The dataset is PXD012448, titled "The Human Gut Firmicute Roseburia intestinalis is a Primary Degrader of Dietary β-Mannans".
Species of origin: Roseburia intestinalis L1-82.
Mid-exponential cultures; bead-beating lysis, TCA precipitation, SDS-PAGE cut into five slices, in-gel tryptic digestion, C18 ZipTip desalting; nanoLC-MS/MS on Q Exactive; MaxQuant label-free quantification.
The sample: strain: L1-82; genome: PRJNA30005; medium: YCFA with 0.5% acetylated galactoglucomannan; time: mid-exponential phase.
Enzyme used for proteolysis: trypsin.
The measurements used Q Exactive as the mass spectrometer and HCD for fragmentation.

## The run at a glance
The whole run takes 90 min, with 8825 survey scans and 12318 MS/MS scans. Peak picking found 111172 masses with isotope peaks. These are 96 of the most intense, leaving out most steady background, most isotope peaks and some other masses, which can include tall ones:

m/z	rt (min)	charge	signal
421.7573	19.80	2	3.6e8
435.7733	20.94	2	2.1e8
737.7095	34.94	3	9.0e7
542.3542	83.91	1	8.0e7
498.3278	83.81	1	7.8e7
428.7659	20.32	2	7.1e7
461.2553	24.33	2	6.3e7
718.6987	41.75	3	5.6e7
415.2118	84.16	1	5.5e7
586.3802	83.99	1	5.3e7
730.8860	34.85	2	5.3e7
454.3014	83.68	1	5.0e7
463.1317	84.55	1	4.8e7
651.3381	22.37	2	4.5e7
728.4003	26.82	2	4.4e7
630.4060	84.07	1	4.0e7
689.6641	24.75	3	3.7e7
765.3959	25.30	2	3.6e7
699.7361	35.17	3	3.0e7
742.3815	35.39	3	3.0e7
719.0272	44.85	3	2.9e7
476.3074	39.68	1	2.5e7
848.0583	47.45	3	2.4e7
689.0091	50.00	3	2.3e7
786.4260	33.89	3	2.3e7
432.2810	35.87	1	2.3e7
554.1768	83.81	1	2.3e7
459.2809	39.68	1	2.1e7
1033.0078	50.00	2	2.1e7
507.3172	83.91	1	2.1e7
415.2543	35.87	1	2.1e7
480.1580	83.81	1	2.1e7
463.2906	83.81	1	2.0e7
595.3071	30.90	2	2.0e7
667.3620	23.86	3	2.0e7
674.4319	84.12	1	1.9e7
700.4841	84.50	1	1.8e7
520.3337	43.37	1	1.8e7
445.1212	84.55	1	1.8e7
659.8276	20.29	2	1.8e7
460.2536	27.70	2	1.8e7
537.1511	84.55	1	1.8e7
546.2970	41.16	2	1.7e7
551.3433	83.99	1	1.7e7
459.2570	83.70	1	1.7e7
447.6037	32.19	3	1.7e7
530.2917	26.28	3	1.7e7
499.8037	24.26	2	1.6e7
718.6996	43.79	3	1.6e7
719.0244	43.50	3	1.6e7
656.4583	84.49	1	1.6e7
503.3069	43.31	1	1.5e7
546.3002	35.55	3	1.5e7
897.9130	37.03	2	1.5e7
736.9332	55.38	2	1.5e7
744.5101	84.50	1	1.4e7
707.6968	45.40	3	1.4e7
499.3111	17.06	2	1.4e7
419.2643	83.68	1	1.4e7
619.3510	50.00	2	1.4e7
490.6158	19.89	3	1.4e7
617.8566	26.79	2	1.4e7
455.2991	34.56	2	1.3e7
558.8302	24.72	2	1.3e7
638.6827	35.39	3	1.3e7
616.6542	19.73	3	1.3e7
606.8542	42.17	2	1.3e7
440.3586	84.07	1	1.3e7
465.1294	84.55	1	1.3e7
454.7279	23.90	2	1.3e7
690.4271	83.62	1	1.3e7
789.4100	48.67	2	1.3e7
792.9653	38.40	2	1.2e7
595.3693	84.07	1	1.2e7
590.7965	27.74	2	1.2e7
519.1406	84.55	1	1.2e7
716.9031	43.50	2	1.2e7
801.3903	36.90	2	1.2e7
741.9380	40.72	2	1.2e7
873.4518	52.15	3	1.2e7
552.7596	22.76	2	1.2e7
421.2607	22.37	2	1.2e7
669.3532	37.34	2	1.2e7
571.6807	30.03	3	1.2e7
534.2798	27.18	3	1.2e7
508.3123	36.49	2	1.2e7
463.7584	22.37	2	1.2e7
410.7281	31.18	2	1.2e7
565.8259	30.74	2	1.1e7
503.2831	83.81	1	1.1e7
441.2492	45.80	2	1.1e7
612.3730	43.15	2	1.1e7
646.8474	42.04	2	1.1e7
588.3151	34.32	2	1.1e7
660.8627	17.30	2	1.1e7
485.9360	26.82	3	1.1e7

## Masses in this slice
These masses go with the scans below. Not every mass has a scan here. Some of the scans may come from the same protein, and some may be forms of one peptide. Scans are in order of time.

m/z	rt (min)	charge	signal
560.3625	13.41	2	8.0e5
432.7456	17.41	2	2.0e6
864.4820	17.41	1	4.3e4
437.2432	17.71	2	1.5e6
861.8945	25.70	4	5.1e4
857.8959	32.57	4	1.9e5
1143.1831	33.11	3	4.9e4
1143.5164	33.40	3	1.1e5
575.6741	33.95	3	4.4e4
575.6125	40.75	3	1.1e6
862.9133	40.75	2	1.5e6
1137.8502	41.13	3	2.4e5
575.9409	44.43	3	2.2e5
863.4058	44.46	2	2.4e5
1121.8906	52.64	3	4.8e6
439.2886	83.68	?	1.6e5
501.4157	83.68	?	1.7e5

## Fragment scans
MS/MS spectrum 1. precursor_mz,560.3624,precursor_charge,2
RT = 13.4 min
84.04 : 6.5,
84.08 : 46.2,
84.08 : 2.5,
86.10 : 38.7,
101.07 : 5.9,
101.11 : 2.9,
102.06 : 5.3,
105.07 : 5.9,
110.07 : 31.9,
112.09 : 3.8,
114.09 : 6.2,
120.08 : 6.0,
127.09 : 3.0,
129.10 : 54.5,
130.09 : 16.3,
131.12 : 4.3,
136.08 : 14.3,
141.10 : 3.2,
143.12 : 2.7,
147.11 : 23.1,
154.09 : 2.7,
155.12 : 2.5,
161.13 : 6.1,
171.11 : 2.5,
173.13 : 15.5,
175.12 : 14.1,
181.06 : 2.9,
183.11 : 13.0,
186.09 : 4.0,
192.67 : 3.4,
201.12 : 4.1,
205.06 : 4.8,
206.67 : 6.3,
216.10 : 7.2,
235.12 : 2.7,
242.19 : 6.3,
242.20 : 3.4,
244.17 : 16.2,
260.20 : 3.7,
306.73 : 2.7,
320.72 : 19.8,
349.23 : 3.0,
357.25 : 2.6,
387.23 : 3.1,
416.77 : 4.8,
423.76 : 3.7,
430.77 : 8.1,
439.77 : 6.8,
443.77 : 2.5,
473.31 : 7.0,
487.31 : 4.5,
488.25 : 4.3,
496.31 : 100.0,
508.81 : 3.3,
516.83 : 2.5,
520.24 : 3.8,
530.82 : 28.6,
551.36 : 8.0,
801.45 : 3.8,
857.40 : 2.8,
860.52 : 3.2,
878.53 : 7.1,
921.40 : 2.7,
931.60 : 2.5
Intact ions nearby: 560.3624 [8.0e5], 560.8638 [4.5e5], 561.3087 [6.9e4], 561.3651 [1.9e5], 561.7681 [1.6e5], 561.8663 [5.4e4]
Peptide: IKIQTIYLK - probable
From: DUF1351 domain-containing protein (GCK47_16855, A0A6L6XJE3)
Annotated peaks:
- 84.04: Q-17 immonium
- 84.08: K-17 immonium
- 86.10: L/I immonium
- 101.07: Q immonium
- 101.11: K immonium
- 129.10: y1-18
- 130.09: y1-17
- 136.08: Y immonium
- 147.11: y1
- 242.19: b2
- 260.20: y2
- 349.23: b6^2
- 430.77: b7^2
- 439.77: y7^2
- 487.31: b8^2
- 551.36: prec-18^2
- 860.52: b7
- 878.53: y7

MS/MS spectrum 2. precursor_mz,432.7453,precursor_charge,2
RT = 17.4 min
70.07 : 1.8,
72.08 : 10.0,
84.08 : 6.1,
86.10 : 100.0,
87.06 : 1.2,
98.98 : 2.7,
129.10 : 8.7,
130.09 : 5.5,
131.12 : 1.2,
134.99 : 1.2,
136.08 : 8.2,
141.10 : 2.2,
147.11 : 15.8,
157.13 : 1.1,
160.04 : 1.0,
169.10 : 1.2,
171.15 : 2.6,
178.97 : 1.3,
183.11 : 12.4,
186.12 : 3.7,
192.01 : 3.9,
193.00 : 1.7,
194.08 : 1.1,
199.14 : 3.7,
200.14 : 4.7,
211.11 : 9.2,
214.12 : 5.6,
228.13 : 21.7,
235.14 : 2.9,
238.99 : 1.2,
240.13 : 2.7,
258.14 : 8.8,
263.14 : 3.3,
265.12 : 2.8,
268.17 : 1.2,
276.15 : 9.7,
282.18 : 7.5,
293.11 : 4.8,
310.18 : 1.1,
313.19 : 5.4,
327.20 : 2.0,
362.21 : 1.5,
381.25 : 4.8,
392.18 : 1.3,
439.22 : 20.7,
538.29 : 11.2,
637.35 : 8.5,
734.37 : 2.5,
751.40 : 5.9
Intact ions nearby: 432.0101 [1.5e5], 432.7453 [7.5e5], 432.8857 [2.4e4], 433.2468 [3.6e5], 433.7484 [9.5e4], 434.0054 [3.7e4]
Peptide: LNVVYEK - confident
From: GGGtGRT protein (RIL182_01792, C7GFG3)
Annotated peaks:
- 72.08: V immonium
- 84.08: K-17 immonium
- 86.10: L/I immonium
- 87.06: N immonium
- 129.10: y1-18
- 130.09: y1-17
- 136.08: Y immonium
- 147.11: y1
- 171.15: internal-VV-28
- 186.12: internal-NV-28
- 199.14: internal-VV
- 200.14: a2
- 211.11: b2-17
- 214.12: internal-NV
- 228.13: b2
- 235.14: internal-VY-28
- 258.14: y2-18
- 263.14: internal-VY
- 265.12: internal-YE-28
- 276.15: y2
- 293.11: internal-YE
- 310.18: b3-17
- 313.19: internal-NVV
- 327.20: b3
- 362.21: internal-VVY
- 392.18: internal-VYE
- 439.22: y3
- 538.29: y4
- 637.35: y5
- 734.37: y6-17
- 751.40: y6

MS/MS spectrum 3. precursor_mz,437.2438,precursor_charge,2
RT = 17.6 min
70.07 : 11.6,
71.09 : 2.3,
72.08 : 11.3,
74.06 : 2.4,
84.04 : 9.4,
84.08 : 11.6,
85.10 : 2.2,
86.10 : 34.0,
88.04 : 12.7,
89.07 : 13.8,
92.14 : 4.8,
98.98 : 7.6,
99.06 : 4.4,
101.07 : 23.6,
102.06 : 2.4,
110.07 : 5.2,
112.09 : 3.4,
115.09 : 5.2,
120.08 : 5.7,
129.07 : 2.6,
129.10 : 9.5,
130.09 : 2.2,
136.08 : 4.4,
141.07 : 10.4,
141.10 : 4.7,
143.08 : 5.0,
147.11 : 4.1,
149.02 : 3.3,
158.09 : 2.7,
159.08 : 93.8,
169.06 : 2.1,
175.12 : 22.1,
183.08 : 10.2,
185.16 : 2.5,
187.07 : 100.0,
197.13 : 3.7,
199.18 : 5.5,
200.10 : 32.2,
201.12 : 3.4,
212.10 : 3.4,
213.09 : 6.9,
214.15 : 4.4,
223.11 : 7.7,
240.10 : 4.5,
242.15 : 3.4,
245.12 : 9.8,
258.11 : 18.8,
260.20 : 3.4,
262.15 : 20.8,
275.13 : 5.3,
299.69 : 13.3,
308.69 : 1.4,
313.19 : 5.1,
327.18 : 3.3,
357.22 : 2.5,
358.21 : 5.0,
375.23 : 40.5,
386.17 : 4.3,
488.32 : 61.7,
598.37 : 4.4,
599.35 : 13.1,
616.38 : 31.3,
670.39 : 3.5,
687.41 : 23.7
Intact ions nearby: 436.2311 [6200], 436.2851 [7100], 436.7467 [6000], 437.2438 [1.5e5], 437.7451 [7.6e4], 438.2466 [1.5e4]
Peptide: DAAQIISR - confident
From: GGGtGRT protein (RIL182_01792, C7GFG3)
Annotated peaks:
- 84.04: Q-17 immonium
- 86.10: L/I immonium
- 88.04: a1
- 101.07: Q immonium
- 112.09: R-17 immonium
- 115.09: internal-AA-28
- 143.08: internal-AA
- 158.09: y1-17
- 159.08: a2
- 169.06: b2-18
- 175.12: y1
- 187.07: b2
- 200.10: internal-AQ
- 201.12: internal-IS
- 214.15: internal-QI-28
- 240.10: b3-18
- 242.15: internal-QI
- 245.12: y2-17
- 258.11: b3
- 262.15: y2
- 299.69: y5-18^2
- 308.69: y5^2
- 313.19: internal-AQI
- 357.22: y3-18
- 358.21: y3-17
- 375.23: y3
- 386.17: b4
- 488.32: y4
- 598.37: y5-18
- 599.35: y5-17
- 616.38: y5
- 670.39: y6-17
- 687.41: y6

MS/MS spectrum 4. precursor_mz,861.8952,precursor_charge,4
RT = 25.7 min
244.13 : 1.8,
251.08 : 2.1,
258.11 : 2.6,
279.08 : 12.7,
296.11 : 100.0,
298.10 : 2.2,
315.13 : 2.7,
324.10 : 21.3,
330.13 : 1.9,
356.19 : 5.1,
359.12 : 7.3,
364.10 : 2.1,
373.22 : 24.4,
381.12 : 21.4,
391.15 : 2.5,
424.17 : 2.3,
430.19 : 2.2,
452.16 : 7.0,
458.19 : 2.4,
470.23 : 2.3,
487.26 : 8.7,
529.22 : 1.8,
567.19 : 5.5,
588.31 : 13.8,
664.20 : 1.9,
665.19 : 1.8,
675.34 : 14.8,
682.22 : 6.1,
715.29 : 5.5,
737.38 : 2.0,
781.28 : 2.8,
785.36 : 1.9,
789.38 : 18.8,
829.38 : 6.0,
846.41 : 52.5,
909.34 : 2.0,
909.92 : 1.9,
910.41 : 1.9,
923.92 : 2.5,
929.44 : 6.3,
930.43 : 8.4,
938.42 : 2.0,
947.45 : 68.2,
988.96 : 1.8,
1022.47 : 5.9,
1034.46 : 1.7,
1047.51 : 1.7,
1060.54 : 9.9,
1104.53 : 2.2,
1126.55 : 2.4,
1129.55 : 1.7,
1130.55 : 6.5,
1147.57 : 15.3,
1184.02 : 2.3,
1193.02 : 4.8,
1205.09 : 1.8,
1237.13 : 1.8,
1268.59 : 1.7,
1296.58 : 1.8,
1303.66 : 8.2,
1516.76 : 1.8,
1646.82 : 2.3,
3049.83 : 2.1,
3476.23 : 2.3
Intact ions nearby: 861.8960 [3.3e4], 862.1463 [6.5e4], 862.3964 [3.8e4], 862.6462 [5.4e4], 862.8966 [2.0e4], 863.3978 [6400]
Peptide: C(+57.02)YGADDVQEGVAIM(+15.99)HHENVGVSITGNSTNPTR - confident
From: GGGtGRT protein (RIL182_01792, C7GFG3)
Annotated peaks:
- 244.13: internal-GVS
- 258.11: internal-QE
- 296.11: a2
- 315.13: internal-QEG
- 324.10: b2
- 330.13: internal-DDV
- 356.19: y3-17
- 359.12: internal-GADD
- 373.22: y3
- 381.12: b3
- 424.17: a4
- 452.16: b4
- 458.19: internal-DDVQ
- 470.23: y4-17
- 487.26: y4
- 567.19: b5
- 588.31: y5
- 664.20: b6-18
- 675.34: y6
- 682.22: b6
- 781.28: b7
- 789.38: y7
- 829.38: y8-17
- 846.41: y8
- 909.34: b8
- 929.44: y9-18
- 930.43: y9-17
- 947.45: y9
- 1060.54: y10
- 1130.55: y11-17
- 1147.57: y11
- 1184.02: b22-18^2
- 1193.02: b22^2
- 1303.66: y13
- 1516.76: y15

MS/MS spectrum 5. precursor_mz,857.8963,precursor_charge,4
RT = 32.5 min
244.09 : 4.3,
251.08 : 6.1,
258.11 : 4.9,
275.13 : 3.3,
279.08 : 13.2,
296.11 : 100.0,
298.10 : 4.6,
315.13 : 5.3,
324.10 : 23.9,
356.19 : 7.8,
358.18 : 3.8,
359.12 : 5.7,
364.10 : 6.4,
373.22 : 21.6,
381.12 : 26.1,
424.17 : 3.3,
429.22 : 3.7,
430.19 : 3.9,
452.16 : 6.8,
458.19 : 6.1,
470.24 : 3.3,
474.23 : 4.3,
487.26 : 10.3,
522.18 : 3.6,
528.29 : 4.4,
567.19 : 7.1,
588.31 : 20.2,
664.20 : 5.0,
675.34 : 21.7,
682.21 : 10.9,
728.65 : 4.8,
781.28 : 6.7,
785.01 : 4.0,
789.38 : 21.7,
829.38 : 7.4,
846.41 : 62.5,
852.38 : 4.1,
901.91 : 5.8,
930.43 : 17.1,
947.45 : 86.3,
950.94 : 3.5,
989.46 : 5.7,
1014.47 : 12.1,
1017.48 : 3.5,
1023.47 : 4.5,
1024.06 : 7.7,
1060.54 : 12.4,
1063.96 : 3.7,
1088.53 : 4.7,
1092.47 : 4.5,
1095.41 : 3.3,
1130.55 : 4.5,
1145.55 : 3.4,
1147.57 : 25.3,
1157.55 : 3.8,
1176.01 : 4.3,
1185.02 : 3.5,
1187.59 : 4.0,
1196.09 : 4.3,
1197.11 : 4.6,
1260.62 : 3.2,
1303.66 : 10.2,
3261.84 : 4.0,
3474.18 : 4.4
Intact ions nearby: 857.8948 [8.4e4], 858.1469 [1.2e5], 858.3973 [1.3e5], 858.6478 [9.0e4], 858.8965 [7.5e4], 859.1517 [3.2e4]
Compared with scan 4, the neutral mass is about 16.00 Da lighter. Recurring here: scan 4's y5, y6, y7, y8, y9, y10, y11 and y13. Moved by the same mass, divided by the ion's charge: that scan's b22^2 to 1185.02.
Peptide: C(+57.02)YGADDVQEGVAIMHHENVGVSITGNSTNPTR - confident
From: GGGtGRT protein (RIL182_01792, C7GFG3)
Annotated peaks:
- 244.09: internal-EN
- 258.11: internal-QE
- 275.13: internal-HH
- 296.11: a2
- 315.13: internal-QEG
- 324.10: b2
- 356.19: y3-17
- 359.12: internal-GADD
- 373.22: y3
- 381.12: b3
- 424.17: a4
- 452.16: b4
- 458.19: internal-DDVQ
- 470.24: y4-17
- 474.23: y9^2
- 487.26: y4
- 567.19: b5
- 588.31: y5
- 664.20: b6-18
- 675.34: y6
- 682.21: b6
- 781.28: b7
- 789.38: y7
- 829.38: y8-17
- 846.41: y8
- 930.43: y9-17
- 947.45: y9
- 1017.48: y19-17^2
- 1060.54: y10
- 1095.41: b10
- 1130.55: y11-17
- 1147.57: y11
- 1176.01: b22-18^2
- 1185.02: b22^2
- 1187.59: y23-17^2
- 1196.09: y23^2
- 1260.62: y24^2
- 1303.66: y13

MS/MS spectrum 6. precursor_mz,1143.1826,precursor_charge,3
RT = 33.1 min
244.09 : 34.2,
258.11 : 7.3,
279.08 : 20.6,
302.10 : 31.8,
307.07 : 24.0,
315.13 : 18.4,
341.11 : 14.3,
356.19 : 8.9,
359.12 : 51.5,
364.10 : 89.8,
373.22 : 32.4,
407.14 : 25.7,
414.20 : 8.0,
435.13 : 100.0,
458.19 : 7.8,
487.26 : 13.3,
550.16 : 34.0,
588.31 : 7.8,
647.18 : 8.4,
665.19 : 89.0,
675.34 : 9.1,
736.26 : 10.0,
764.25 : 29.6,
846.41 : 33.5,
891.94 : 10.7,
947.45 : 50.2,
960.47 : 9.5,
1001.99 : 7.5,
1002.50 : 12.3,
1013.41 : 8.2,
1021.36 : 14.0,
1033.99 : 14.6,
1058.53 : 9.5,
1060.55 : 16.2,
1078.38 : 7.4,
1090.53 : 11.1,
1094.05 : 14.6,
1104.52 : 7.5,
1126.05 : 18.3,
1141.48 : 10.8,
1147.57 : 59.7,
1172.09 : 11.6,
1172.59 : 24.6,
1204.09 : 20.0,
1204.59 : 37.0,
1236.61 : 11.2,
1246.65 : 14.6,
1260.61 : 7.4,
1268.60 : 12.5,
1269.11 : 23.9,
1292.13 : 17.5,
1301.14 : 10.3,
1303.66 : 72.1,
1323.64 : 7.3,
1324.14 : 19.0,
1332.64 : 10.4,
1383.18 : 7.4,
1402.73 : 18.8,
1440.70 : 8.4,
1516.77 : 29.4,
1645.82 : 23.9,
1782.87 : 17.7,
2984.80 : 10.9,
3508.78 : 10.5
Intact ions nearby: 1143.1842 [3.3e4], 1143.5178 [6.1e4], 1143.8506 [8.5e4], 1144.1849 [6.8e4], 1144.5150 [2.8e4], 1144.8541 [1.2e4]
Relative to scan 4, the neutral mass is about 17.03 Da lighter. Recurring here: that scan's y5, y6, y8, y9, y10, y11, y13 and y15. Shifted by that mass: scan 4's b2 to 307.07, b3 to 364.10, b4 to 435.13, b5 to 550.16, b6 to 665.19.
Peptide: C(+39.99)YGADDVQEGVAIM(+15.99)HHENVGVSITGNSTNPTR - likely
From: GGGtGRT protein (RIL182_01792, C7GFG3), if the peptide is right
Annotated peaks:
- 244.09: internal-EN
- 258.11: internal-QE
- 279.08: a2
- 302.10: internal-ADD
- 307.07: b2
- 315.13: internal-QEG
- 356.19: y3-17
- 359.12: internal-GADD
- 364.10: b3
- 373.22: y3
- 407.14: a4
- 414.20: internal-VQEG
- 435.13: b4
- 458.19: internal-DDVQ
- 487.26: y4
- 550.16: b5
- 588.31: y5
- 647.18: b6-18
- 665.19: b6
- 675.34: y6
- 736.26: a7
- 764.25: b7
- 846.41: y8
- 891.94: y17^2
- 947.45: y9
- 960.47: y18^2
- 1001.99: y19-64^2
- 1002.50: y19-64^2 isotope
- 1013.41: b18^2
- 1021.36: b9
- 1033.99: y19^2
- 1058.53: y20-64^2
- 1060.55: y10
- 1078.38: b10
- 1090.53: y20^2
- 1094.05: y21-64^2
- 1126.05: y21^2
- 1147.57: y11
- 1172.09: y23-64^2
- 1172.59: y23-64^2 isotope
- 1204.09: y23^2
- 1204.59: y23^2 isotope
- 1236.61: y24-64^2
- 1246.65: y12
- 1268.60: y24^2
- 1269.11: y24^2 isotope
- 1303.66: y13
- 1323.64: y25-18^2
- 1324.14: y25-17^2
- 1332.64: y25^2
- 1402.73: y14
- 1516.77: y15
- 1645.82: y16
- 1782.87: y17

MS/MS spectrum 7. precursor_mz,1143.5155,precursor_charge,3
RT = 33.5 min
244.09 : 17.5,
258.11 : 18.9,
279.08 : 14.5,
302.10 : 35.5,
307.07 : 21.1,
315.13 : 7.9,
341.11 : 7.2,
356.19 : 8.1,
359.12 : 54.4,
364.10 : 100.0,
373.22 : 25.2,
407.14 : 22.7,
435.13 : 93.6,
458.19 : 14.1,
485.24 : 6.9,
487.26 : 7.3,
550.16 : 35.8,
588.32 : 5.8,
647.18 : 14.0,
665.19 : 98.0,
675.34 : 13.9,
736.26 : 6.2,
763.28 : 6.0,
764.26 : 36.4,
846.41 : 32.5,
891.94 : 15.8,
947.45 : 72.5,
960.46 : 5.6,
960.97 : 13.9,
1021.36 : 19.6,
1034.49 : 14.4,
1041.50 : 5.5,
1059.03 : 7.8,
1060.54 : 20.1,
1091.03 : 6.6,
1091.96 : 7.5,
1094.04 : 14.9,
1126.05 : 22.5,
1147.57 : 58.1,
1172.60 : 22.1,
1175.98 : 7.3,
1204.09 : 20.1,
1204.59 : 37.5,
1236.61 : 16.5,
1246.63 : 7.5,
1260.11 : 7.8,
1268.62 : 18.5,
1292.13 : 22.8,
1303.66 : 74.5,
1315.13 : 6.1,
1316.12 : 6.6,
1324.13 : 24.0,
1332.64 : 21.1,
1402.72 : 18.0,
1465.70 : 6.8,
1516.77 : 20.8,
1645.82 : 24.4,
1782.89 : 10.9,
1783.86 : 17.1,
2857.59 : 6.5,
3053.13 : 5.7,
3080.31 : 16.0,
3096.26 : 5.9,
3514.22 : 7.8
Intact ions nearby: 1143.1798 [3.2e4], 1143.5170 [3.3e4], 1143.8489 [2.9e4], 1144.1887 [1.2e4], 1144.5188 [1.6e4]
Same neutral mass as scan 5, in a different charge state. Recurring here: scan 5's y4, y5, y6, y8, y9, y10, y11 and y13.
Peptide: C(+57.02)YGADDVQEGVAIMHHENVGVSITGNSTNPTR - probable
From: GGGtGRT protein (RIL182_01792, C7GFG3)
Annotated peaks:
- 244.09: internal-GAD
- 302.10: internal-ADD
- 315.13: internal-QEG
- 356.19: y3-17
- 359.12: internal-GADD
- 373.22: y3
- 458.19: internal-DDVQ
- 487.26: y4
- 588.32: y5
- 675.34: y6
- 763.28: b7-18
- 846.41: y8
- 891.94: y17^2
- 947.45: y9
- 960.46: y18^2
- 1021.36: b9-17
- 1060.54: y10
- 1091.96: b20^2
- 1147.57: y11
- 1246.63: y12
- 1303.66: y13
- 1316.12: y25-17^2
- 1402.72: y14
- 1516.77: y15
- 1645.82: y16
- 1782.89: y17

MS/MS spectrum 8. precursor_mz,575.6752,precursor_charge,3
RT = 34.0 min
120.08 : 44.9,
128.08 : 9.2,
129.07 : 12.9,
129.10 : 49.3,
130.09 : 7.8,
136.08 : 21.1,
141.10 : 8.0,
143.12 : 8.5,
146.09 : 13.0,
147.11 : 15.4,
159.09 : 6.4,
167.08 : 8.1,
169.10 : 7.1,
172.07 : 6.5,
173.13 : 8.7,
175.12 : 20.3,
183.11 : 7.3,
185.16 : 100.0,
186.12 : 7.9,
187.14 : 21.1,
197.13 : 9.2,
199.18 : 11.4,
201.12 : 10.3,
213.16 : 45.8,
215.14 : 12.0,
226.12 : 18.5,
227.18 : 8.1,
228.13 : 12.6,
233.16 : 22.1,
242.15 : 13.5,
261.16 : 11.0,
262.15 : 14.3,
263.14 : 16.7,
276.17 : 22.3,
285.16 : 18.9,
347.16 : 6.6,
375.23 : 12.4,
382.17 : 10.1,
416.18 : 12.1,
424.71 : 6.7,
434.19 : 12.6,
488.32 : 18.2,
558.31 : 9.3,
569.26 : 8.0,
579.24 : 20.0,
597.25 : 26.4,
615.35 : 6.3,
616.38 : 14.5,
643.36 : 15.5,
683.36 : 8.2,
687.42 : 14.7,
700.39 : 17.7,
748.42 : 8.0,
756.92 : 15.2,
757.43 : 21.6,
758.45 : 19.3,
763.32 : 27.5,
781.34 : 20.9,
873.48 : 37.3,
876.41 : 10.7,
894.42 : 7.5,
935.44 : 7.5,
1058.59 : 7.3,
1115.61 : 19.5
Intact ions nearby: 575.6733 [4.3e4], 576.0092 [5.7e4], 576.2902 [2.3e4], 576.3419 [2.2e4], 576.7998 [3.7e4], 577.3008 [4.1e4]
Against scan 3, this peptide measures about 851.53 Da heavier. The peaks in common include that scan's y1, y2, y3, y4, y5 and y6.
Peptide: VILNGLGK(+57.02)DAAQIISR - probable
From: GGGtGRT protein (RIL182_01792, C7GFG3)
Annotated peaks:
- 175.12: y1
- 185.16: a2
- 213.16: b2
- 228.13: internal-GLG
- 262.15: y2
- 285.16: internal-LNG
- 375.23: y3
- 488.32: y4
- 558.31: y10^2
- 616.38: y5
- 643.36: y12^2
- 687.42: y6
- 700.39: y13^2
- 748.42: y14-17^2
- 756.92: y14^2
- 757.43: y14^2 isotope
- 758.45: y7
- 873.48: y8
- 1058.59: y9
- 1115.61: y10

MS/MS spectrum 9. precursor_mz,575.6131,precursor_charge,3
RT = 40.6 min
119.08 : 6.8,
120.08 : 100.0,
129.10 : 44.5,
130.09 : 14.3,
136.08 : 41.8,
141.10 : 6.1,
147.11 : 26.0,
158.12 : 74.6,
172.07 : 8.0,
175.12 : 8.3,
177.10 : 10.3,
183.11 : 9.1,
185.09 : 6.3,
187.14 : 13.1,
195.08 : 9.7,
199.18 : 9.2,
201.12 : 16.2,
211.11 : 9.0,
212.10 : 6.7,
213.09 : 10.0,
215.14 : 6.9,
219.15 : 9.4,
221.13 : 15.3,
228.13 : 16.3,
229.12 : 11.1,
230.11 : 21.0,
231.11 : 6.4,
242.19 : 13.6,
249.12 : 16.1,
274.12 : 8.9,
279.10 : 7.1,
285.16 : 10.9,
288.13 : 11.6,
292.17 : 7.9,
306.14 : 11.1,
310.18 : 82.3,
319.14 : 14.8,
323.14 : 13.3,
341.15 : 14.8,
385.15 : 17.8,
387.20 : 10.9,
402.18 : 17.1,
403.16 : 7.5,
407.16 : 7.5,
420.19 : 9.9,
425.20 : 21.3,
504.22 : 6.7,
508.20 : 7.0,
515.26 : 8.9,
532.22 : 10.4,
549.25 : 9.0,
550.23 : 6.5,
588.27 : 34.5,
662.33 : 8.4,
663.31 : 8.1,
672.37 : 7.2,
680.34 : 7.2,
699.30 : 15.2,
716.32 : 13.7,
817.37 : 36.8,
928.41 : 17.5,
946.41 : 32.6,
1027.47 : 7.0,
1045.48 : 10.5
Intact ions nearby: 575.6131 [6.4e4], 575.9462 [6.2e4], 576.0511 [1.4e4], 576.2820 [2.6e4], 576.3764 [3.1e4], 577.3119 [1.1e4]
Peptide: INGFTFVETQYDYK - confident
From: GGGtGRT protein (RIL182_01792, C7GFG3)
Annotated peaks:
- 120.08: F immonium
- 129.10: y1-18
- 130.09: y1-17
- 136.08: Y immonium
- 147.11: y1
- 172.07: internal-NG
- 201.12: internal-VE-28
- 211.11: b2-17
- 212.10: internal-TQ-18
- 221.13: internal-FT-28
- 228.13: b2
- 229.12: internal-VE
- 230.11: internal-TQ
- 231.11: internal-FT-18
- 249.12: internal-FT
- 279.10: internal-YD
- 285.16: b3
- 288.13: internal-GFT-18
- 292.17: y2-18
- 306.14: internal-GFT
- 310.18: y2
- 319.14: internal-NGF
- 407.16: internal-QYD
- 420.19: internal-NGFT
- 425.20: y3
- 508.20: internal-TQYD
- 515.26: b5-18
- 588.27: y4
- 662.33: b6-18
- 663.31: b6-17
- 680.34: b6
- 699.30: y5-17
- 716.32: y5
- 817.37: y6
- 928.41: y7-18
- 946.41: y7
- 1027.47: y8-18
- 1045.48: y8

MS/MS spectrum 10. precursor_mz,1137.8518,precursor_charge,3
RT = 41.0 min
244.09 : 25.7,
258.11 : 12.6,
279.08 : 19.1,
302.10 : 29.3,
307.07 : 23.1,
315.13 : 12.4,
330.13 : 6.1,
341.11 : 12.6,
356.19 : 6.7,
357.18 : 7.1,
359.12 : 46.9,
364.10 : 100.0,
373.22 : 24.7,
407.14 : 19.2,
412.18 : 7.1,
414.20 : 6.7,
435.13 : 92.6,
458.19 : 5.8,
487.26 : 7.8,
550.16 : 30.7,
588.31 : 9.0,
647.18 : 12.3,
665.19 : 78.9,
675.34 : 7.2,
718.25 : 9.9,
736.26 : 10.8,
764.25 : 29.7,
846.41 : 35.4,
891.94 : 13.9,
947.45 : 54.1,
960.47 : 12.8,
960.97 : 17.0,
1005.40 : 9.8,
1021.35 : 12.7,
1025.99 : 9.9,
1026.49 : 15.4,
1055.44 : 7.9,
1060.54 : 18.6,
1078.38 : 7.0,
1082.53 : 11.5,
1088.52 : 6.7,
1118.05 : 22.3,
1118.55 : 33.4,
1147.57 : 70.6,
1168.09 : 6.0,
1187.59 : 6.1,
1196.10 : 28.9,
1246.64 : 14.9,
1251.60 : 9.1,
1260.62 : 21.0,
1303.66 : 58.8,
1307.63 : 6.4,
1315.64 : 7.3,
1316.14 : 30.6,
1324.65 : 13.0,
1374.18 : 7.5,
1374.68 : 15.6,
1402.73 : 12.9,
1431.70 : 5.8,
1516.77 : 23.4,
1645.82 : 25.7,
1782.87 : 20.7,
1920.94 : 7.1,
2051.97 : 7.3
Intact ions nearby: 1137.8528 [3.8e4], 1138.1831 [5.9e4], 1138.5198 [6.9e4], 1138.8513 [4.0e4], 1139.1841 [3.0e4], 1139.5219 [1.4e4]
Against scan 7, this peptide measures about 16.99 Da lighter. Shared peaks include that scan's y12, y13, y14, y15, y16, y17, y17^2 and y18^2.
Peptide: C(+39.99)YGADDVQEGVAIMHHENVGVSITGNSTNPTR - likely
From: GGGtGRT protein (RIL182_01792, C7GFG3), if the peptide is right
Annotated peaks:
- 244.09: internal-EN
- 258.11: internal-QE
- 279.08: a2
- 302.10: internal-ADD
- 307.07: b2
- 315.13: internal-QEG
- 330.13: internal-DDV
- 356.19: y3-17
- 357.18: internal-VQE
- 359.12: internal-GADD
- 364.10: b3
- 373.22: y3
- 407.14: a4
- 414.20: internal-VQEG
- 435.13: b4
- 458.19: internal-DDVQ
- 487.26: y4
- 550.16: b5
- 588.31: y5
- 647.18: b6-18
- 665.19: b6
- 675.34: y6
- 736.26: a7
- 764.25: b7
- 846.41: y8
- 891.94: y17^2
- 947.45: y9
- 960.47: y18^2
- 960.97: y18^2 isotope
- 1005.40: b18^2
- 1021.35: b9
- 1025.99: y19^2
- 1026.49: y19^2 isotope
- 1060.54: y10
- 1078.38: b10
- 1082.53: y20^2
- 1118.05: y21^2
- 1118.55: y21^2 isotope
- 1147.57: y11
- 1187.59: y23-17^2
- 1196.10: y23^2
- 1246.64: y12
- 1251.60: y24-18^2
- 1260.62: y24^2
- 1303.66: y13
- 1315.64: y25-18^2
- 1316.14: y25-17^2
- 1324.65: y25^2
- 1374.18: y26^2
- 1374.68: y26^2 isotope
- 1402.73: y14
- 1431.70: y27^2
- 1516.77: y15
- 1645.82: y16
- 1782.87: y17

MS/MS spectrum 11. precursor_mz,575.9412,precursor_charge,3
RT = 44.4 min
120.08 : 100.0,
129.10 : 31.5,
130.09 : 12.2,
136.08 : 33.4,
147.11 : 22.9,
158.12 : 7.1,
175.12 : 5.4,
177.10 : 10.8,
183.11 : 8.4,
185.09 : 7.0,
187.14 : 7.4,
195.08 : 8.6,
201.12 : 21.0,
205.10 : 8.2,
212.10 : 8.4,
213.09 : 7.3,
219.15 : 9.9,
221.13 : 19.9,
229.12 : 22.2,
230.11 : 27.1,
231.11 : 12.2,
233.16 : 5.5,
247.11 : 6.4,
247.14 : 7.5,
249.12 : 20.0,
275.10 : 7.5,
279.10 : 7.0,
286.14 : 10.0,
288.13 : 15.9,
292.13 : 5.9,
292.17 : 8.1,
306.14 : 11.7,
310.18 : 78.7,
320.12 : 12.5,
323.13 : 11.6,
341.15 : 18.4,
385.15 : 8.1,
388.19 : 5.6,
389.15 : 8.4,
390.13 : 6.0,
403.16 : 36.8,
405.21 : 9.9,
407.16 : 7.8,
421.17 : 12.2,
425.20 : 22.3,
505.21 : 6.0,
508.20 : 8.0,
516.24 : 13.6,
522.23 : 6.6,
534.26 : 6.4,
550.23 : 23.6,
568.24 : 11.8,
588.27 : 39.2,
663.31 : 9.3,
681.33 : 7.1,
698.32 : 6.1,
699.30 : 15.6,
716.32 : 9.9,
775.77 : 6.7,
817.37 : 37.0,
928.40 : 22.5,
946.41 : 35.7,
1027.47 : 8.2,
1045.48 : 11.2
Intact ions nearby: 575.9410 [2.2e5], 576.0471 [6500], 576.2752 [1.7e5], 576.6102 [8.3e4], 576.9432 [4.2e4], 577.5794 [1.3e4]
Compared with scan 9, this peptide measures about 0.98 Da heavier. The peaks in common include scan 9's y1, y2, y3, y4, y5, y6, y7 and y8. Shifted by that mass: that scan's b2 to 229.12, b3 to 286.14, b6 to 681.33.
Peptide: IN(+0.98)GFTFVETQYDYK - confident
From: GGGtGRT protein (RIL182_01792, C7GFG3)
Annotated peaks:
- 120.08: F immonium
- 129.10: y1-18
- 130.09: y1-17
- 136.08: Y immonium
- 147.11: y1
- 177.10: internal-GF-28
- 201.12: a2
- 205.10: internal-GF
- 212.10: internal-TQ-18
- 219.15: internal-FV-28
- 221.13: internal-FT-28
- 229.12: b2
- 230.11: internal-TQ
- 231.11: internal-FT-18
- 247.14: internal-FV
- 249.12: internal-FT
- 279.10: internal-YD
- 286.14: b3
- 288.13: internal-GFT-18
- 292.13: internal-QY
- 292.17: y2-18
- 306.14: internal-GFT
- 310.18: y2
- 320.12: internal-N(+0.98)GF
- 407.16: internal-QYD
- 421.17: internal-N(+0.98)GFT
- 425.20: y3
- 508.20: internal-TQYD
- 516.24: b5-18
- 534.26: b5
- 588.27: y4
- 663.31: b6-18
- 681.33: b6
- 698.32: y5-18
- 699.30: y5-17
- 716.32: y5
- 817.37: y6
- 928.40: y7-18
- 946.41: y7
- 1027.47: y8-18
- 1045.48: y8

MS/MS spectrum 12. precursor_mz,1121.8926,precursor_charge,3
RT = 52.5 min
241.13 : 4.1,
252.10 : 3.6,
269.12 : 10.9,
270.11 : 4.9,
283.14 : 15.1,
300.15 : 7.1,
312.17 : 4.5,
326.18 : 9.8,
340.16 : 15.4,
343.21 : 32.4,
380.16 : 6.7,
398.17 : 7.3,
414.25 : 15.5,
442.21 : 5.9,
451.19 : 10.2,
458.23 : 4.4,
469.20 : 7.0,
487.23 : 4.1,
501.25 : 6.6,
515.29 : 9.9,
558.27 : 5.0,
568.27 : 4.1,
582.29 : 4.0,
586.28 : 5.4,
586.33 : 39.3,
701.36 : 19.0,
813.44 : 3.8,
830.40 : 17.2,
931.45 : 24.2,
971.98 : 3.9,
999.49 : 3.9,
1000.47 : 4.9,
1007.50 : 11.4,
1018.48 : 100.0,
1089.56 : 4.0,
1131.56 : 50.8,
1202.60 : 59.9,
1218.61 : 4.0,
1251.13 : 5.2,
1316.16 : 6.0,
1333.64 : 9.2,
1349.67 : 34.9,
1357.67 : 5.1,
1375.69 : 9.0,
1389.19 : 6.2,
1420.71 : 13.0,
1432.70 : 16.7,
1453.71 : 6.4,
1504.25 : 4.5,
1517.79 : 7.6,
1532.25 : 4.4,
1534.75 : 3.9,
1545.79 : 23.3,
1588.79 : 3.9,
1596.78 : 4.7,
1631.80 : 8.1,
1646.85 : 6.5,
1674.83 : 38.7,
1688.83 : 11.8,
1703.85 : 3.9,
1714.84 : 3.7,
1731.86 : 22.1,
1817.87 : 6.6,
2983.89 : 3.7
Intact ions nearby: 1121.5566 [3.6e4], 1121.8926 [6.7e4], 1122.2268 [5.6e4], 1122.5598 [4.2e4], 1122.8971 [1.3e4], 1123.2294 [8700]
Peptide: no confident match
A peptide near this m/z would explain some peaks: AVEGTQFESLRDVLEGPNAFAISTEDATAPAR, 3+, precursor 1121.56. Ions: b3 300.15, y3 343.21, y4 414.25, b5 458.23, y5 515.29, b6 586.28, y6 586.33, y7 701.36, y8 830.40, y9 931.45, y10 1018.48, y11 1131.56, y12 1202.60, b11 1218.61, b12 1333.64, y13 1349.67, y14 1420.71, b13 1432.70, y15 1534.75, b14 1545.79, y16 1631.80, b15 1674.83, y17 1688.83, b16 1731.86, y18 1817.87

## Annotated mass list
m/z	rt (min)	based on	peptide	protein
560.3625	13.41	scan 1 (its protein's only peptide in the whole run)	IKIQTIYLK	DUF1351 domain-containing protein (A0A6L6XJE3) (rests on one peptide)
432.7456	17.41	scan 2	LNVVYEK	GGGtGRT protein (C7GFG3)
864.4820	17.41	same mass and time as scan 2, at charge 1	LNVVYEK	GGGtGRT protein (C7GFG3)
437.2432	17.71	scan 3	DAAQIISR	GGGtGRT protein (C7GFG3)
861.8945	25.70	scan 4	C(+57.02)YGADDVQEGVAIM(+15.99)HHENVGVSITGNSTNPTR	GGGtGRT protein (C7GFG3)
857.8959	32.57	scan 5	C(+57.02)YGADDVQEGVAIMHHENVGVSITGNSTNPTR	GGGtGRT protein (C7GFG3)
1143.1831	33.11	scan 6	C(+39.99)YGADDVQEGVAIM(+15.99)HHENVGVSITGNSTNPTR (uncertain)	GGGtGRT protein (C7GFG3), if the peptide is right
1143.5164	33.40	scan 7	C(+57.02)YGADDVQEGVAIMHHENVGVSITGNSTNPTR	GGGtGRT protein (C7GFG3)
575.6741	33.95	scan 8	VILNGLGK(+57.02)DAAQIISR	GGGtGRT protein (C7GFG3)
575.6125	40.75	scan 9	INGFTFVETQYDYK	GGGtGRT protein (C7GFG3)
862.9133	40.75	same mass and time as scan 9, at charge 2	INGFTFVETQYDYK	GGGtGRT protein (C7GFG3)
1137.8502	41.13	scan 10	C(+39.99)YGADDVQEGVAIMHHENVGVSITGNSTNPTR (uncertain)	GGGtGRT protein (C7GFG3), if the peptide is right
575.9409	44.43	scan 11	IN(+0.98)GFTFVETQYDYK	GGGtGRT protein (C7GFG3)
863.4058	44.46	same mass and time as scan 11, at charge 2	IN(+0.98)GFTFVETQYDYK	GGGtGRT protein (C7GFG3)
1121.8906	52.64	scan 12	unlabelled	-
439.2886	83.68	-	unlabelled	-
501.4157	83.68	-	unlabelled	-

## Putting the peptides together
- Scans 2, 3, 4, 5, 7, 8, 9 and 11: 5 peptides of GGGtGRT protein (RIL182_01792, C7GFG3). These scans cover residues 151-180, 184-190 and 202-233 of its 336 residues. Scans 6 and 10 may belong here too.